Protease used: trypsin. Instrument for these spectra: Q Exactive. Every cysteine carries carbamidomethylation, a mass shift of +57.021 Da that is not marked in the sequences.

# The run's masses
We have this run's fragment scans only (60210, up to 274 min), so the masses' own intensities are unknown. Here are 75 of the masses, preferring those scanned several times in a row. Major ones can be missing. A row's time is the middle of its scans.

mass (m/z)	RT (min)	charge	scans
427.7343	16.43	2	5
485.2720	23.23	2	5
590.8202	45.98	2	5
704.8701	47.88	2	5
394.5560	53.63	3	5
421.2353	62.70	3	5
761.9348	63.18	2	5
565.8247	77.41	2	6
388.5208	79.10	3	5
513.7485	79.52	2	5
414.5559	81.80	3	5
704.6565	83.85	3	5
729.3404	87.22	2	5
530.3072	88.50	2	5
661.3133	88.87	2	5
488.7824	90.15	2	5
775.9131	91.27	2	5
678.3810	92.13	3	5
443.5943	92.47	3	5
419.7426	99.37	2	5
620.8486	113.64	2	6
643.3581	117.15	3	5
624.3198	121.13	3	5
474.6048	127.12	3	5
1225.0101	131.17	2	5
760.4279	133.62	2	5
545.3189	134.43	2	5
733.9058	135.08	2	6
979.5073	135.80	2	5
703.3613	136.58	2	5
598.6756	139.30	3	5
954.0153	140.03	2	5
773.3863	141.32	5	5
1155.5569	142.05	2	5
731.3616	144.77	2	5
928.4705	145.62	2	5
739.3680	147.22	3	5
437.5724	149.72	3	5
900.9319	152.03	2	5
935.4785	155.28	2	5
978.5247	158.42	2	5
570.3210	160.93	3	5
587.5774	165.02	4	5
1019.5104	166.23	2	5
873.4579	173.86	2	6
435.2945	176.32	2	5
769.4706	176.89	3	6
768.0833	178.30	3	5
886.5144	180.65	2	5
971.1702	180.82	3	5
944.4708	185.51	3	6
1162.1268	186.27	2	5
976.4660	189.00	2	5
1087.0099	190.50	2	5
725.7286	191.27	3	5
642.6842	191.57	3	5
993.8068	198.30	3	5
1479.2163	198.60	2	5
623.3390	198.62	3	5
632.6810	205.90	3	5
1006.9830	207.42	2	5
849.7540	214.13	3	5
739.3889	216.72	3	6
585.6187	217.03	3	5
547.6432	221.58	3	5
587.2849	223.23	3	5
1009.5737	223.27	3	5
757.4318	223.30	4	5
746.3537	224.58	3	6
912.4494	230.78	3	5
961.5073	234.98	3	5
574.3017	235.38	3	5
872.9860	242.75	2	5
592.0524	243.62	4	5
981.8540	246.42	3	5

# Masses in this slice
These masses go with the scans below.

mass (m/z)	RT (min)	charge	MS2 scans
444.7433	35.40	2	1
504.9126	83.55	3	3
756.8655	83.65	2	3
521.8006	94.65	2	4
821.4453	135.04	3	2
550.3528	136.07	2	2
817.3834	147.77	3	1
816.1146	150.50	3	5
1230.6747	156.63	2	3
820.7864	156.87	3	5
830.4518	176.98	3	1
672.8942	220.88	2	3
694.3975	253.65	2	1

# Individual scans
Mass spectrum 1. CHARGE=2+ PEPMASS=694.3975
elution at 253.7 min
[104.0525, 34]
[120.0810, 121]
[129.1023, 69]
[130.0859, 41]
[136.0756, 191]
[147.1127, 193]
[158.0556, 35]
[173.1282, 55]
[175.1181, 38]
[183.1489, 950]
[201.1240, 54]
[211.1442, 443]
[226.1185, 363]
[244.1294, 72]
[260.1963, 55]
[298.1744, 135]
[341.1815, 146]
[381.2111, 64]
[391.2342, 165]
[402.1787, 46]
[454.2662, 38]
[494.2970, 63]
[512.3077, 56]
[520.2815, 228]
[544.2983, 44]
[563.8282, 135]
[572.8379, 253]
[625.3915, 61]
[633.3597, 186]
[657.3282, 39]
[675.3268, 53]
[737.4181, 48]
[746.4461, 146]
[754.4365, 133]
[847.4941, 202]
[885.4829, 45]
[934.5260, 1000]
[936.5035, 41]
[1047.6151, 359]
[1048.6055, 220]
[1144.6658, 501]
Ranked matches:
#1 [+43.0058]-SLPLSTLIEMLK (good)
Interpreted peaks: 934.5260 (y8) | 183.1489 (internal-LP-CO) | 1144.6658 (y10) | 211.1442 (internal-LP) | 226.1185 (b2-H2O) | 1047.6151 (y9) | 572.8379 (y10++) | 520.2815 (y4) | 847.4941 (y7) | 147.1127 (y1) | 633.3597 (y5) | 391.2342 (y3) | 341.1815 (b3) | 746.4461 (y6) | 563.8282 (y10-H2O++) | 298.1744 (internal-PLS) | 244.1294 (b2) | 129.1023 (y1-H2O) | 625.3915 (internal-PLSTLI) | 512.3077 (internal-PLSTL) | 173.1282 (internal-LS-CO) | 260.1963 (y2) | 201.1240 (internal-LS) | 737.4181 (b7-H2O) | 130.0859 (y1-NH3) | 454.2662 (b4) | 104.0525 (imm(M))

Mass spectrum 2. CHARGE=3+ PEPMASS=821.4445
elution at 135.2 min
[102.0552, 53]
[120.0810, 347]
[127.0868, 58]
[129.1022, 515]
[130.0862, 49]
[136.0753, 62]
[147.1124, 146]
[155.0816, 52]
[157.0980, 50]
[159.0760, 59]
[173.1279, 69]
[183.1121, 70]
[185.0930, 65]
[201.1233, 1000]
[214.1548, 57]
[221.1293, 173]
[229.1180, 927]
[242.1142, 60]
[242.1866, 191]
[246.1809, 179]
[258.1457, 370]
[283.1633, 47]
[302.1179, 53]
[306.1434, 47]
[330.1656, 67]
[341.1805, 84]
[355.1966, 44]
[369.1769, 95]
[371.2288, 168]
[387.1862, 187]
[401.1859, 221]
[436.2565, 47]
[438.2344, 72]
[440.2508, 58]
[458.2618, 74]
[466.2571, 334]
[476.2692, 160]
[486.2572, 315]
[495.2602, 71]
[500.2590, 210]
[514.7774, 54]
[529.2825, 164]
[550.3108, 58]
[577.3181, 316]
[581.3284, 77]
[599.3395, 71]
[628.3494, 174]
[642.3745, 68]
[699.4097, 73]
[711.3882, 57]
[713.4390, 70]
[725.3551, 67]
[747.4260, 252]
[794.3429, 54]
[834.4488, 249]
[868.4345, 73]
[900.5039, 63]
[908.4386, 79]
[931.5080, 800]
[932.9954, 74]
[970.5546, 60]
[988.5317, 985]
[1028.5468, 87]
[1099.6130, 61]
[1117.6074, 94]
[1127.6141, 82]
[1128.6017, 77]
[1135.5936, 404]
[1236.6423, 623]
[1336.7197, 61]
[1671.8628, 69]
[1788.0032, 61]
Ranked matches:
#1 VETGVIKPGM[+15.9949]VVTFGPSGLTTEVK (tentative)
#2 VETGVLKPGM[+15.9949]VVTFGPSGLTTEVK (tentative)
Interpreted peaks for the leading candidate: 201.1233 (a2) | 988.5317 (y10) | 229.1180 (b2) | 931.5080 (y9) | 1236.6423 (y12) | 129.1022 (y1-H2O) | 1135.5936 (y11) | 258.1457 (internal-TGV) | 120.0810 (imm(F)) | 466.2571 (y9++) | 577.3181 (y5) | 486.2572 (b5) | 747.4260 (y7) | 834.4488 (y8) | 401.1859 (internal-PGM[+15.9949]V) | 242.1866 (internal-IK) | 387.1862 (b4) | 246.1809 (y2) | 371.2288 (internal-TGVI) | 476.2692 (y4) | 147.1124 (y1) | 369.1769 (b4-H2O) | 1117.6074 (y22++) | 1028.5468 (b10) | 1127.6141 (b11) | 581.3284 (b6-H2O) | 458.2618 (y4-H2O) | 599.3395 (b6) | 330.1656 (b3) | 185.0930 (internal-PS) | 1099.6130 (a11) | 242.1142 (internal-GPS) | 159.0760 (internal-TG) | 127.0868 (internal-PG-CO) | 514.7774 (b10++) | 102.0552 (imm(E)) | 302.1179 (internal-PGM[+15.9949]) | 155.0816 (internal-PG) | 157.0980 (internal-GV) | 130.0862 (y1-NH3) | 306.1434 (internal-TFG) | 355.1966 (internal-PSGL)

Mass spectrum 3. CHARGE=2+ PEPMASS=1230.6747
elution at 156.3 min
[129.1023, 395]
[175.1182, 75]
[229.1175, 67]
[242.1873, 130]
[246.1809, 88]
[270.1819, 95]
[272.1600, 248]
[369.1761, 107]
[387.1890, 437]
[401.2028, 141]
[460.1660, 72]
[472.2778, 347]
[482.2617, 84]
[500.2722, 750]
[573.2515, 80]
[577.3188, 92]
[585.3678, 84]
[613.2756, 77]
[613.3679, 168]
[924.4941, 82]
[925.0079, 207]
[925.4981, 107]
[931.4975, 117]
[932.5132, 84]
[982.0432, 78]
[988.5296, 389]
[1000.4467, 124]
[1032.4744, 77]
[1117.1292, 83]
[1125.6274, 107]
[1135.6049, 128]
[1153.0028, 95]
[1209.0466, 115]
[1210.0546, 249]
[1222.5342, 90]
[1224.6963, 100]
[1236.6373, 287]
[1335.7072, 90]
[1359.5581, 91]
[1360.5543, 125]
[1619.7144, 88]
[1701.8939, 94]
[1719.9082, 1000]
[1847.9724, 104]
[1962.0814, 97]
Ranked matches: unidentified

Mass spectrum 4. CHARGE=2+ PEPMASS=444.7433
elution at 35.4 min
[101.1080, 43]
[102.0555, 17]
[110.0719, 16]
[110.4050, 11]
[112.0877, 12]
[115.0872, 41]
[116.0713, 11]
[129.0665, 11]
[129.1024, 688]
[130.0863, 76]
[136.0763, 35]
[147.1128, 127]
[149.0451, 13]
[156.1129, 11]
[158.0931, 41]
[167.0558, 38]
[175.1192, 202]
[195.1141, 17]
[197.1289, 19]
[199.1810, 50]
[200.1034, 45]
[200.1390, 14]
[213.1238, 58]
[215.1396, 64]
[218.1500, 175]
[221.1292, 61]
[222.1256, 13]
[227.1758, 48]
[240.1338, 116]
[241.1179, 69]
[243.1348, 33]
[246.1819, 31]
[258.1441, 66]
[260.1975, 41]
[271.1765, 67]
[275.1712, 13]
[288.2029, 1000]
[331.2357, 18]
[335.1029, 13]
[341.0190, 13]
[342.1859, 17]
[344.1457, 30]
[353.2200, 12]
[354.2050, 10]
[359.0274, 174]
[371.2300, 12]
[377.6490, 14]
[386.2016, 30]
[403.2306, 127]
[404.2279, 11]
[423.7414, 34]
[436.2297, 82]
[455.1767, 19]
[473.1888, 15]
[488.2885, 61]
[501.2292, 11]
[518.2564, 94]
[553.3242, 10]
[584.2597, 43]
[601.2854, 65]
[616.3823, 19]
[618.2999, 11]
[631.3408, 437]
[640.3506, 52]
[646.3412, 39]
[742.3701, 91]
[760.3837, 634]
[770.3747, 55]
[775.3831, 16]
Ranked matches:
#1 KELDDLR (firm)
Interpreted peaks: 288.2029 (y2) | 760.3837 (y6) | 631.3408 (y5) | 175.1192 (y1) | 403.2306 (y3) | 240.1338 (b2-H2O) | 518.2564 (y4) | 742.3701 (y6-H2O) | 436.2297 (parent-NH3++) | 241.1179 (b2-NH3) | 271.1765 (y2-NH3) | 258.1441 (b2) | 601.2854 (b5) | 215.1396 (internal-EL-CO) | 584.2597 (b5-NH3) | 101.1080 (a1) | 158.0931 (y1-NH3) | 243.1348 (internal-EL) | 344.1457 (internal-LDD) | 386.2016 (y3-NH3) | 102.0555 (imm(E)) | 473.1888 (internal-ELDD) | 353.2200 (b3-H2O) | 112.0877 (imm(R-NH3)) | 371.2300 (b3) | 501.2292 (y4-NH3) | 354.2050 (b3-NH3)

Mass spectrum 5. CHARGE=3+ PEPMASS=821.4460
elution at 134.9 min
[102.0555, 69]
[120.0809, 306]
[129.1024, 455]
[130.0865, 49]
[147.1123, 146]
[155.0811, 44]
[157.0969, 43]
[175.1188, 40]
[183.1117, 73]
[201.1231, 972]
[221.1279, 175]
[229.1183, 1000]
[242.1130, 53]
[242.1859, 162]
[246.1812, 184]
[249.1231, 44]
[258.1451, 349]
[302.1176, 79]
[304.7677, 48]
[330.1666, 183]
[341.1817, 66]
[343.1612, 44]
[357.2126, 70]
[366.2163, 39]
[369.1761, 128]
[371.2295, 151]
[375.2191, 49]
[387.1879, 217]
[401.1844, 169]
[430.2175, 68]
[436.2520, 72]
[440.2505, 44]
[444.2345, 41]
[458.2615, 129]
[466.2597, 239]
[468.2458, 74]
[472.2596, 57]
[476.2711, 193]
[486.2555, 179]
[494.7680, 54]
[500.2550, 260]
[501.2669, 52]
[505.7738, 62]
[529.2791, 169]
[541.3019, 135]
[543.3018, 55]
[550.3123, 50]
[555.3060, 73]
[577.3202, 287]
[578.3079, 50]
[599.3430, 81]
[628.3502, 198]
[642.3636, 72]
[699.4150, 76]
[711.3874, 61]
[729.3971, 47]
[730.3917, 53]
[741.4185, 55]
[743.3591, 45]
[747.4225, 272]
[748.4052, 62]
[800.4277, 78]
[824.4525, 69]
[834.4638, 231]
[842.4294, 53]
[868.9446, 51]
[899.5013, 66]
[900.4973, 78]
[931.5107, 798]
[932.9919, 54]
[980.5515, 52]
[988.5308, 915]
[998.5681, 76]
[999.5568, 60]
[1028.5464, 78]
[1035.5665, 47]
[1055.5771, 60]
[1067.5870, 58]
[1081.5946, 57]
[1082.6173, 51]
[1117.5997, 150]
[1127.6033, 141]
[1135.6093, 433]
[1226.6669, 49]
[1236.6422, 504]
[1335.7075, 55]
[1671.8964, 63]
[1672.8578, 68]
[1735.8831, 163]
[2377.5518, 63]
Ranked matches:
#1 VETGVIKPGM[+15.9949]VVTFGPSGLTTEVK (tentative)
#2 VETGVLKPGM[+15.9949]VVTFGPSGLTTEVK (tentative)
Interpreted peaks for the leading candidate: 229.1183 (b2) | 201.1231 (a2) | 988.5308 (y10) | 931.5107 (y9) | 1236.6422 (y12) | 129.1024 (y1-H2O) | 1135.6093 (y11) | 258.1451 (internal-TGV) | 120.0809 (imm(F)) | 577.3202 (y5) | 747.4225 (y7) | 500.2550 (internal-PGM[+15.9949]VV) | 466.2597 (y9++) | 834.4638 (y8) | 387.1879 (b4) | 476.2711 (y4) | 246.1812 (y2) | 330.1666 (b3) | 486.2555 (b5) | 221.1279 (internal-TF-CO) | 401.1844 (internal-PGM[+15.9949]V) | 1735.8831 (y17) | 242.1859 (internal-IK) | 371.2295 (internal-TGVI) | 1117.5997 (y22++) | 147.1123 (y1) | 1127.6033 (b11) | 458.2615 (y4-H2O) | 369.1761 (b4-H2O) | 599.3430 (b6) | 302.1176 (internal-PGM[+15.9949]) | 1028.5464 (b10) | 468.2458 (b5-H2O) | 555.3060 (b11-H2O++) | 357.2126 (y3-H2O) | 102.0555 (imm(E)) | 1671.8964 (y17-CH4SO) | 505.7738 (b10-H2O++) | 1335.7075 (y13) | 494.7680 (y10++) | 242.1130 (internal-GPS) | 730.3917 (y7-NH3) | 1226.6669 (b12) | 375.2191 (y3) | 130.0865 (y1-NH3) | 729.3971 (b14-NH3++) | 1035.5665 (b21-H2O++) | 249.1231 (internal-TF) | 155.0811 (internal-PG) | 157.0969 (internal-GV)

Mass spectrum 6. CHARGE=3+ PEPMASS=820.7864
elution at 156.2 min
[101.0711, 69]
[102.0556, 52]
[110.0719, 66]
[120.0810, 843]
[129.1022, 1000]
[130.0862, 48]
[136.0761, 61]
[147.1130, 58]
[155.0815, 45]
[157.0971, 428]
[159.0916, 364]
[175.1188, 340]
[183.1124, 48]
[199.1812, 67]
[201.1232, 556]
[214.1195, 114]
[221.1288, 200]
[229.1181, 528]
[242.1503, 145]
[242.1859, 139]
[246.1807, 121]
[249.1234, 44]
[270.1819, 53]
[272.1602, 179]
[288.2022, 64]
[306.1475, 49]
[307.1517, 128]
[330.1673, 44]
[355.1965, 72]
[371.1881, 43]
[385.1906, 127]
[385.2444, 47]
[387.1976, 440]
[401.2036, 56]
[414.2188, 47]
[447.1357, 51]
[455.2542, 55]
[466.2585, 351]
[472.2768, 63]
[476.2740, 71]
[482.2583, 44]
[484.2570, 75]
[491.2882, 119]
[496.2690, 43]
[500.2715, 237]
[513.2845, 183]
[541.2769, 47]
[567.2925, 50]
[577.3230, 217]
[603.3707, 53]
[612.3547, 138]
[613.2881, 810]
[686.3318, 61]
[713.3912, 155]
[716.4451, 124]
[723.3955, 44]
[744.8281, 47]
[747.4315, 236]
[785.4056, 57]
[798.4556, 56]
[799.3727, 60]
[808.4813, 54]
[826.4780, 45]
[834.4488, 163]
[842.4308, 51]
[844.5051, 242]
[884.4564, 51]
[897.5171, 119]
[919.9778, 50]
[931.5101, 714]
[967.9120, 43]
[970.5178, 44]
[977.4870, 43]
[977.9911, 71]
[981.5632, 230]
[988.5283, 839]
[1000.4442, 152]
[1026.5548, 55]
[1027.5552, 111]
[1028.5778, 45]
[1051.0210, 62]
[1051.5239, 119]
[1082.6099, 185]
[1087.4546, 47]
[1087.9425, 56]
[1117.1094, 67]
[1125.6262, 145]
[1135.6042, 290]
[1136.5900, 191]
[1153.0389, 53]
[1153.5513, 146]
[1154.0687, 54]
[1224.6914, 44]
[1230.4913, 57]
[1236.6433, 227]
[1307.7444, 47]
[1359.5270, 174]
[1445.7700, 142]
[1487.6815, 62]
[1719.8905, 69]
Ranked matches: no reliable match

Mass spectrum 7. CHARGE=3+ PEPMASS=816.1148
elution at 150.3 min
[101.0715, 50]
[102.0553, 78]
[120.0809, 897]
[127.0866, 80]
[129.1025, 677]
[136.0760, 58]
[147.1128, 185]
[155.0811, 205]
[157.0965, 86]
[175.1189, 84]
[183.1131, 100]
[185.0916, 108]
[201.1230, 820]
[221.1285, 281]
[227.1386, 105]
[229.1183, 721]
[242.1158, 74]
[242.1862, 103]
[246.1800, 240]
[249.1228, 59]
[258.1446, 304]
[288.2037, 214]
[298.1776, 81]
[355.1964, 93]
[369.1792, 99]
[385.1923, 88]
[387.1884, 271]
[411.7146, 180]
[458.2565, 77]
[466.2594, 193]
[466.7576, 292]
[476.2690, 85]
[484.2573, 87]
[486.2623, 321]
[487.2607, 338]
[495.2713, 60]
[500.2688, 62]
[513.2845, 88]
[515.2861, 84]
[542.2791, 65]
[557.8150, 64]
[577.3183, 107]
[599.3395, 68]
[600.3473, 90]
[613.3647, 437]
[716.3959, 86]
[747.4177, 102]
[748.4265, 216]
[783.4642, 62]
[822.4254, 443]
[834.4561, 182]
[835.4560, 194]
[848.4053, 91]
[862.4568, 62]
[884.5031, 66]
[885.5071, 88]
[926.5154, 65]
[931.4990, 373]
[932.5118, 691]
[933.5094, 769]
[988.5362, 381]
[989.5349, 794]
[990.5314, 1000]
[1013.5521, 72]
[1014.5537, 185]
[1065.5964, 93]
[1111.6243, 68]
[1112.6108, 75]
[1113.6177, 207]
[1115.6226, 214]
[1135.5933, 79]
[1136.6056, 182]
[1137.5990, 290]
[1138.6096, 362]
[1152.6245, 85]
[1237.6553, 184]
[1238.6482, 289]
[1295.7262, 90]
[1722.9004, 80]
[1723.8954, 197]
Ranked matches:
#1 VETGVIKPGMVVTFGPSGLTTEVK (tentative)
#2 VETGVLKPGMVVTFGPSGLTTEVK (tentative)
Interpreted peaks for the leading candidate: 120.0809 (imm(F)) | 201.1230 (a2) | 229.1183 (b2) | 129.1025 (y1-H2O) | 988.5362 (y10) | 931.4990 (y9) | 486.2623 (b5) | 258.1446 (internal-TGV) | 387.1884 (b4) | 246.1800 (y2) | 835.4560 (y8 M+1) | 466.2594 (y9++) | 147.1128 (y1) | 834.4561 (y8) | 577.3183 (y5) | 747.4177 (y7) | 369.1792 (b4-H2O) | 355.1964 (internal-PSGL) | 385.1923 (internal-PGMV) | 484.2573 (internal-PGMVV) | 476.2690 (y4) | 1135.5933 (y11) | 102.0553 (imm(E)) | 458.2565 (y4-H2O) | 242.1158 (internal-GPS) | 1111.6243 (b11) | 599.3395 (b6) | 926.5154 (b19-H2O++)

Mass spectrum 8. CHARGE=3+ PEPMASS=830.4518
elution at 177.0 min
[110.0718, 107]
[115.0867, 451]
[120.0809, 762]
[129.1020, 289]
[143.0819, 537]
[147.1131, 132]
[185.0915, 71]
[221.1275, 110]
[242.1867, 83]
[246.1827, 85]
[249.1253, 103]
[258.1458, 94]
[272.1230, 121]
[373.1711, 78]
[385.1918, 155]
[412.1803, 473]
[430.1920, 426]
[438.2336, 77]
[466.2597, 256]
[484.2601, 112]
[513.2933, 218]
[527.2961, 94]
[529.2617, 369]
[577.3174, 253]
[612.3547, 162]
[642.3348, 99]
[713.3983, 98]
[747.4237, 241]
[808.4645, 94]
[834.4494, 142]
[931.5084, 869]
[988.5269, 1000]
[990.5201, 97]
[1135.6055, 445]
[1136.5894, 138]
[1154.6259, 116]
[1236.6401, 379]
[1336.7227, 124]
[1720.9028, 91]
Ranked matches:
#1 [+43.0058]-VETGVIKPGMVVTFGPSGLTTEVK (tentative)
#2 [+43.0058]-VETGVLKPGMVVTFGPSGLTTEVK (tentative)
Interpreted peaks for the leading candidate: 988.5269 (y10) | 931.5084 (y9) | 120.0809 (imm(F)) | 143.0819 (b1) | 412.1803 (b4-H2O) | 115.0867 (a1) | 1135.6055 (y11) | 430.1920 (b4) | 1236.6401 (y12) | 529.2617 (b5) | 129.1020 (y1-H2O) | 466.2597 (y9++) | 577.3174 (y5) | 747.4237 (y7) | 385.1918 (internal-PGMV) | 834.4494 (y8) | 147.1131 (y1) | 1336.7227 (b13-H2O) | 272.1230 (b2) | 1154.6259 (b11) | 484.2601 (internal-PGMVV) | 221.1275 (internal-TF-CO) | 249.1253 (internal-TF) | 642.3348 (b6) | 258.1458 (internal-TGV) | 246.1827 (y2) | 242.1867 (internal-IK) | 373.1711 (b3) | 185.0915 (internal-PS)

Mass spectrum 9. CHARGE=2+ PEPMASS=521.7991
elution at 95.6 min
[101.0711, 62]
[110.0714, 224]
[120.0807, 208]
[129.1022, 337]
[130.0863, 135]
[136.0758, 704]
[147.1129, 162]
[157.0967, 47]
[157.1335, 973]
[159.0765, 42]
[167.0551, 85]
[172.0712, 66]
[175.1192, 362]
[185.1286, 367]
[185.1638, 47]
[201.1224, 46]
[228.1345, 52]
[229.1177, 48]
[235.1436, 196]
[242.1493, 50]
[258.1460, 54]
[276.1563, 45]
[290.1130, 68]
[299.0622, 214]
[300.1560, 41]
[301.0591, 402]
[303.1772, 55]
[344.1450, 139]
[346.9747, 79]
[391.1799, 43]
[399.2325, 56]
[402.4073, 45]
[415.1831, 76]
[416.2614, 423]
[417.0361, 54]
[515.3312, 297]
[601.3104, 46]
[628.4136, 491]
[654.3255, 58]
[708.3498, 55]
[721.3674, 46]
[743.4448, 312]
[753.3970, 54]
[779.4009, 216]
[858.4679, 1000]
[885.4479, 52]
Ranked matches:
#1 ALDDLVIQR (firm)
Interpreted peaks: 858.4679 (y7) | 157.1335 (a2) | 628.4136 (y5) | 416.2614 (y3) | 185.1286 (b2) | 175.1192 (y1) | 743.4448 (y6) | 515.3312 (y4) | 344.1450 (internal-LDD) | 415.1831 (b4) | 101.0711 (imm(Q)) | 399.2325 (y3-NH3) | 303.1772 (y2) | 242.1493 (internal-IQ) | 229.1177 (internal-LD) | 201.1224 (internal-LD-CO) | 300.1560 (b3)

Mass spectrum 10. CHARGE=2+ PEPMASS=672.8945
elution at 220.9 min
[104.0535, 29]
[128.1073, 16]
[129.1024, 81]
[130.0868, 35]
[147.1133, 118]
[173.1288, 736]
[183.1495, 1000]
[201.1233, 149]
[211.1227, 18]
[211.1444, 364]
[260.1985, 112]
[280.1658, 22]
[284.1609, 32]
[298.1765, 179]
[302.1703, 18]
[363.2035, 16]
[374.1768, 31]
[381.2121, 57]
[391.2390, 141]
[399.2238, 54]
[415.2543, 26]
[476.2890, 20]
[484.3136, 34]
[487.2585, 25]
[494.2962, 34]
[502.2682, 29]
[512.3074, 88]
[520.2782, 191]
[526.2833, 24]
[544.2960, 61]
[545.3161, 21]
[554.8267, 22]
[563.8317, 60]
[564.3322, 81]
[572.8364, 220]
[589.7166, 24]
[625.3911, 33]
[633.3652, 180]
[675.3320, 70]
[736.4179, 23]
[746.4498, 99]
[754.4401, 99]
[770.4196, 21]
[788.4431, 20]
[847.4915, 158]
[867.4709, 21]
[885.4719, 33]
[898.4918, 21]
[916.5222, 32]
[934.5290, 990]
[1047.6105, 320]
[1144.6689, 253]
Compared with scan 1, the neutral mass is about 43.01 Da lighter. Shared peaks include that scan's y4, y5, y6, y7, y8, y9, y10 and y10++. Shifted by that mass: that scan's b2 to 201.1233, b3 to 298.1765.
Ranked matches:
#1 SLPLSTLIEMLK (firm)
Interpreted peaks: 183.1495 (internal-LP-CO) | 934.5290 (y8) | 173.1288 (a2) | 211.1444 (internal-LP) | 1047.6105 (y9) | 1144.6689 (y10) | 572.8364 (y10++) | 520.2782 (y4) | 633.3652 (y5) | 298.1765 (b3) | 847.4915 (y7) | 201.1233 (b2) | 391.2390 (y3) | 147.1133 (y1) | 260.1985 (y2) | 746.4498 (y6) | 512.3074 (internal-PLSTL) | 564.3322 (y10-NH3++) | 129.1024 (y1-H2O) | 563.8317 (y10-H2O++) | 399.2238 (internal-PLST) | 130.0868 (y1-NH3) | 625.3911 (internal-PLSTLI) | 916.5222 (y8-H2O) | 284.1609 (internal-LST-H2O) | 374.1768 (internal-IEM) | 104.0535 (imm(M)) | 502.2682 (y4-H2O) | 415.2543 (internal-LSTL) | 487.2585 (internal-LIEM) | 280.1658 (b3-H2O) | 302.1703 (internal-LST)

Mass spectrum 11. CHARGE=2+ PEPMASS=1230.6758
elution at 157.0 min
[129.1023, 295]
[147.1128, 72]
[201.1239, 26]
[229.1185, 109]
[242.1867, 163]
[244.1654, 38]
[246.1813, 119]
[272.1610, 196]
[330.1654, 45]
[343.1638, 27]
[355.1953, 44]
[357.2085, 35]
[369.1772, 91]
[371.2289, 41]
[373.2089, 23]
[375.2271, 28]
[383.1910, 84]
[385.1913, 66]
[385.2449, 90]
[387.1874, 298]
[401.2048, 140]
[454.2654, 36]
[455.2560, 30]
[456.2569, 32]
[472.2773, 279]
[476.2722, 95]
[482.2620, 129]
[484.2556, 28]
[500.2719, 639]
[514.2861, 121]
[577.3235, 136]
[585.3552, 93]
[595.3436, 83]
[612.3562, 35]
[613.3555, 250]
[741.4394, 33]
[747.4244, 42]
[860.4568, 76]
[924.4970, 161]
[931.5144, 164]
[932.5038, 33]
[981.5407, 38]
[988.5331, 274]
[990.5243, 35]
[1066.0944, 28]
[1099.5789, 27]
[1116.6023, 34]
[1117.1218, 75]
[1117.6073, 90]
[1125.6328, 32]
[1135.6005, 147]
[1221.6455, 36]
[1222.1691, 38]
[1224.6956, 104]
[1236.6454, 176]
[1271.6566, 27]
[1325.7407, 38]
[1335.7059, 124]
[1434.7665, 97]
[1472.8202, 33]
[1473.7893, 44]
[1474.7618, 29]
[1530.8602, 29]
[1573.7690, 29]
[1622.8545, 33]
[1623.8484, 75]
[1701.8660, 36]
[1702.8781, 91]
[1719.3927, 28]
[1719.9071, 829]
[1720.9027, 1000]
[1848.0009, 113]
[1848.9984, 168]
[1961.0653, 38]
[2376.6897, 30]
Ranked matches: no confident match

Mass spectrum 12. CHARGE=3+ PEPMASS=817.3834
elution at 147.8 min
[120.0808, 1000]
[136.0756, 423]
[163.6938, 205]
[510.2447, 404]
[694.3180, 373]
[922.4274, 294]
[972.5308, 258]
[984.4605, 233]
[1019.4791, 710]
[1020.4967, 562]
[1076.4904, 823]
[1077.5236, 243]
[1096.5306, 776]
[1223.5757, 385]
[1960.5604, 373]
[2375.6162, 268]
Ranked matches:
#1 KFSGDTPYSLMFGPDICGTQTK (good)
Interpreted peaks: 120.0808 (imm(F)) | 1096.5306 (b10) | 1019.4791 (y9) | 136.0756 (imm(Y)) | 510.2447 (y9++) | 1223.5757 (y11) | 694.3180 (y6) | 922.4274 (y8)

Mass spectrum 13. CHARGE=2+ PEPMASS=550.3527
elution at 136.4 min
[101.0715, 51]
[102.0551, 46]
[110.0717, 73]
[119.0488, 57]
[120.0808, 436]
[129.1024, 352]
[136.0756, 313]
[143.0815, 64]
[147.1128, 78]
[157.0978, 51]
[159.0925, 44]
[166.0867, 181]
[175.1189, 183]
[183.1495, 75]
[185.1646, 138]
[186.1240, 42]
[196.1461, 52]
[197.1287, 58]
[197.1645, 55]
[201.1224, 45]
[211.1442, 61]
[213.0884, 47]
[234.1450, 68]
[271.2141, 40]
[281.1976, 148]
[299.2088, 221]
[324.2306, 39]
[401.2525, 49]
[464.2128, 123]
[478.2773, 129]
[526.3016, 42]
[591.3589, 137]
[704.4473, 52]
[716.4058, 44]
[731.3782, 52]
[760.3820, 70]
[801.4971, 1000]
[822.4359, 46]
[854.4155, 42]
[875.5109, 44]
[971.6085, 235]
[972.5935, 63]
Ranked matches:
#1 KGLPILGVFR (firm)
Interpreted peaks: 801.4971 (y7) | 120.0808 (imm(F)) | 129.1024 (internal-GV-CO) | 971.6085 (y9) | 299.2088 (b3) | 175.1189 (y1) | 281.1976 (b3-H2O) | 591.3589 (y5) | 478.2773 (y4) | 183.1495 (internal-LP-CO) | 211.1442 (internal-LP) | 704.4473 (y6) | 157.0978 (internal-GV) | 401.2525 (y7++) | 186.1240 (b2) | 271.2141 (a3) | 324.2306 (internal-LPI)

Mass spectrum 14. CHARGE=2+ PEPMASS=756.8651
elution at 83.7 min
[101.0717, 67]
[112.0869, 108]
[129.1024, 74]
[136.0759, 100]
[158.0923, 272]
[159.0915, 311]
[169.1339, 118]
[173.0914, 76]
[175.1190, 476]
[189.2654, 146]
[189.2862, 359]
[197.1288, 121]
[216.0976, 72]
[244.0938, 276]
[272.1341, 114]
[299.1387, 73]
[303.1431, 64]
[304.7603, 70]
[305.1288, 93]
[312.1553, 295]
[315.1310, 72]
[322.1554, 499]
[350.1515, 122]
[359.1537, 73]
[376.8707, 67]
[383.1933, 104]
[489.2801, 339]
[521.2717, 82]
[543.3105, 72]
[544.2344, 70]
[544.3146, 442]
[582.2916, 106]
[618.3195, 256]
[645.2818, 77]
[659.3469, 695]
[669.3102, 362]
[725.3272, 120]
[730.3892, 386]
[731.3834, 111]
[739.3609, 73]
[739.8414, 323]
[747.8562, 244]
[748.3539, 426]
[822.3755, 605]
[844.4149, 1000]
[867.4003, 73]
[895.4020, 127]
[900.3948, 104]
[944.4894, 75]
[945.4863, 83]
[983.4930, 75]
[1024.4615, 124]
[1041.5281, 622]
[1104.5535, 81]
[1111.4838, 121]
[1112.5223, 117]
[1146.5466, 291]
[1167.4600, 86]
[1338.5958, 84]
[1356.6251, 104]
Ranked matches:
#1 WYYRPEESIGGR (good)
#2 WYYRPEESLGGR (speculative)
Interpreted peaks for the leading candidate: 844.4149 (y8) | 322.1554 (a2) | 175.1190 (y1) | 748.3539 (parent-NH3++) | 669.3102 (b4) | 489.2801 (y5) | 159.0915 (imm(W)) | 1146.5466 (y10-NH3) | 158.0923 (y1-NH3) | 618.3195 (y6) | 747.8562 (parent-H2O++) | 895.4020 (b6) | 1024.4615 (b7) | 350.1515 (b2) | 1111.4838 (b8) | 272.1341 (y3-NH3) | 112.0869 (imm(R-NH3)) | 582.2916 (y10++) | 136.0759 (imm(Y)) | 1338.5958 (b11) | 983.4930 (y9-NH3)

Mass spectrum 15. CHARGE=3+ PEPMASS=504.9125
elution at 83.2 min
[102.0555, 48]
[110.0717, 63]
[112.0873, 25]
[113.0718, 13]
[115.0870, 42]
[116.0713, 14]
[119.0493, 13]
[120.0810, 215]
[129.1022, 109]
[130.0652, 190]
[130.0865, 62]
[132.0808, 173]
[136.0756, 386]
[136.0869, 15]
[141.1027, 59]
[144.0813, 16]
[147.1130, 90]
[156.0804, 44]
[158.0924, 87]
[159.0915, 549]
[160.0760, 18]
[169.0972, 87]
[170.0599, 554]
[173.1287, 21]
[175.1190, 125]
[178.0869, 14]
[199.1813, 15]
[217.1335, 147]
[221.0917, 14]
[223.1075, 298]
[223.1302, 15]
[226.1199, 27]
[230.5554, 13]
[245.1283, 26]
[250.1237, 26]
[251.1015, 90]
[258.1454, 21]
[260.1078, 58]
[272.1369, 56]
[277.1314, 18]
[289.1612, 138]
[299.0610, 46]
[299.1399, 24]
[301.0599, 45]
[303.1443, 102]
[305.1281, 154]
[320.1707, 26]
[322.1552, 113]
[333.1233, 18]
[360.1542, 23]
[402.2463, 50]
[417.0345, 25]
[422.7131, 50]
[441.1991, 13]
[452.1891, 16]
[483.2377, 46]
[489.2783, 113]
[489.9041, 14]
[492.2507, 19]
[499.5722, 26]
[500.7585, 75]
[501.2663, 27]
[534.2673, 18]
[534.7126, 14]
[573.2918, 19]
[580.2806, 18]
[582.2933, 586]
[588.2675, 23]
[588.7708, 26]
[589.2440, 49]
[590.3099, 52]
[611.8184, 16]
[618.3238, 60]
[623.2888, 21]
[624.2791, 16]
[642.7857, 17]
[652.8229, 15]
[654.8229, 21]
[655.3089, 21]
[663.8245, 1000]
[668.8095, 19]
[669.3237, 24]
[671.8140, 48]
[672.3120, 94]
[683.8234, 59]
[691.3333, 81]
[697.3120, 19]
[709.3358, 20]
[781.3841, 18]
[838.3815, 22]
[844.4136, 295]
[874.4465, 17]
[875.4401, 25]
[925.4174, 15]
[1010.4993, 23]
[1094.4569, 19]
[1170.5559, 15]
The same neutral mass as scan 14, in a different charge state and at about the same time. Recurring here: that scan's b4, y1, y5, y6, y8 and y10++.
Ranked matches:
#1 WYYRPEESIGGR (good)
#2 WYYRPEESLGGR (speculative)
Interpreted peaks for the leading candidate: 663.8245 (y11++) | 582.2933 (y10++) | 159.0915 (imm(W)) | 136.0756 (imm(Y)) | 844.4136 (y8) | 289.1612 (y3) | 175.1190 (y1) | 322.1552 (a2) | 489.2783 (y5) | 158.0924 (y1-NH3) | 500.7585 (y9++) | 618.3238 (y6) | 272.1369 (y3-NH3) | 402.2463 (y4) | 422.7131 (y8++) | 102.0555 (imm(E)) | 483.2377 (internal-YYR) | 320.1707 (internal-YR) | 112.0873 (imm(R-NH3)) | 669.3237 (b4) | 655.3089 (y11-NH3++) | 258.1454 (internal-SIG) | 654.8229 (y11-H2O++) | 1094.4569 (b8-NH3) | 573.2918 (y10-H2O++) | 492.2507 (y9-NH3++)

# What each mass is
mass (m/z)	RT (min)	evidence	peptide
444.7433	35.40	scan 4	KELDDLR
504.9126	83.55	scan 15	WYYRPEESIGGR
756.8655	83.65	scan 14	WYYRPEESIGGR
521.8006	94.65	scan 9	ALDDLVIQR
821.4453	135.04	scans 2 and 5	VETGVIKPGM[+15.9949]VVTFGPSGLTTEVK (I or L uncertain)
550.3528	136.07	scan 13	KGLPILGVFR
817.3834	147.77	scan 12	KFSGDTPYSLMFGPDICGTQTK
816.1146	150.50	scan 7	VETGVIKPGMVVTFGPSGLTTEVK (I or L uncertain)
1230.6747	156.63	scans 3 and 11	not assigned
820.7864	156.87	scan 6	not assigned
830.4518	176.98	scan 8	[+43.0058]-VETGVIKPGMVVTFGPSGLTTEVK (I or L uncertain)
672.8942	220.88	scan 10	SLPLSTLIEMLK
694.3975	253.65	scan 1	[+43.0058]-SLPLSTLIEMLK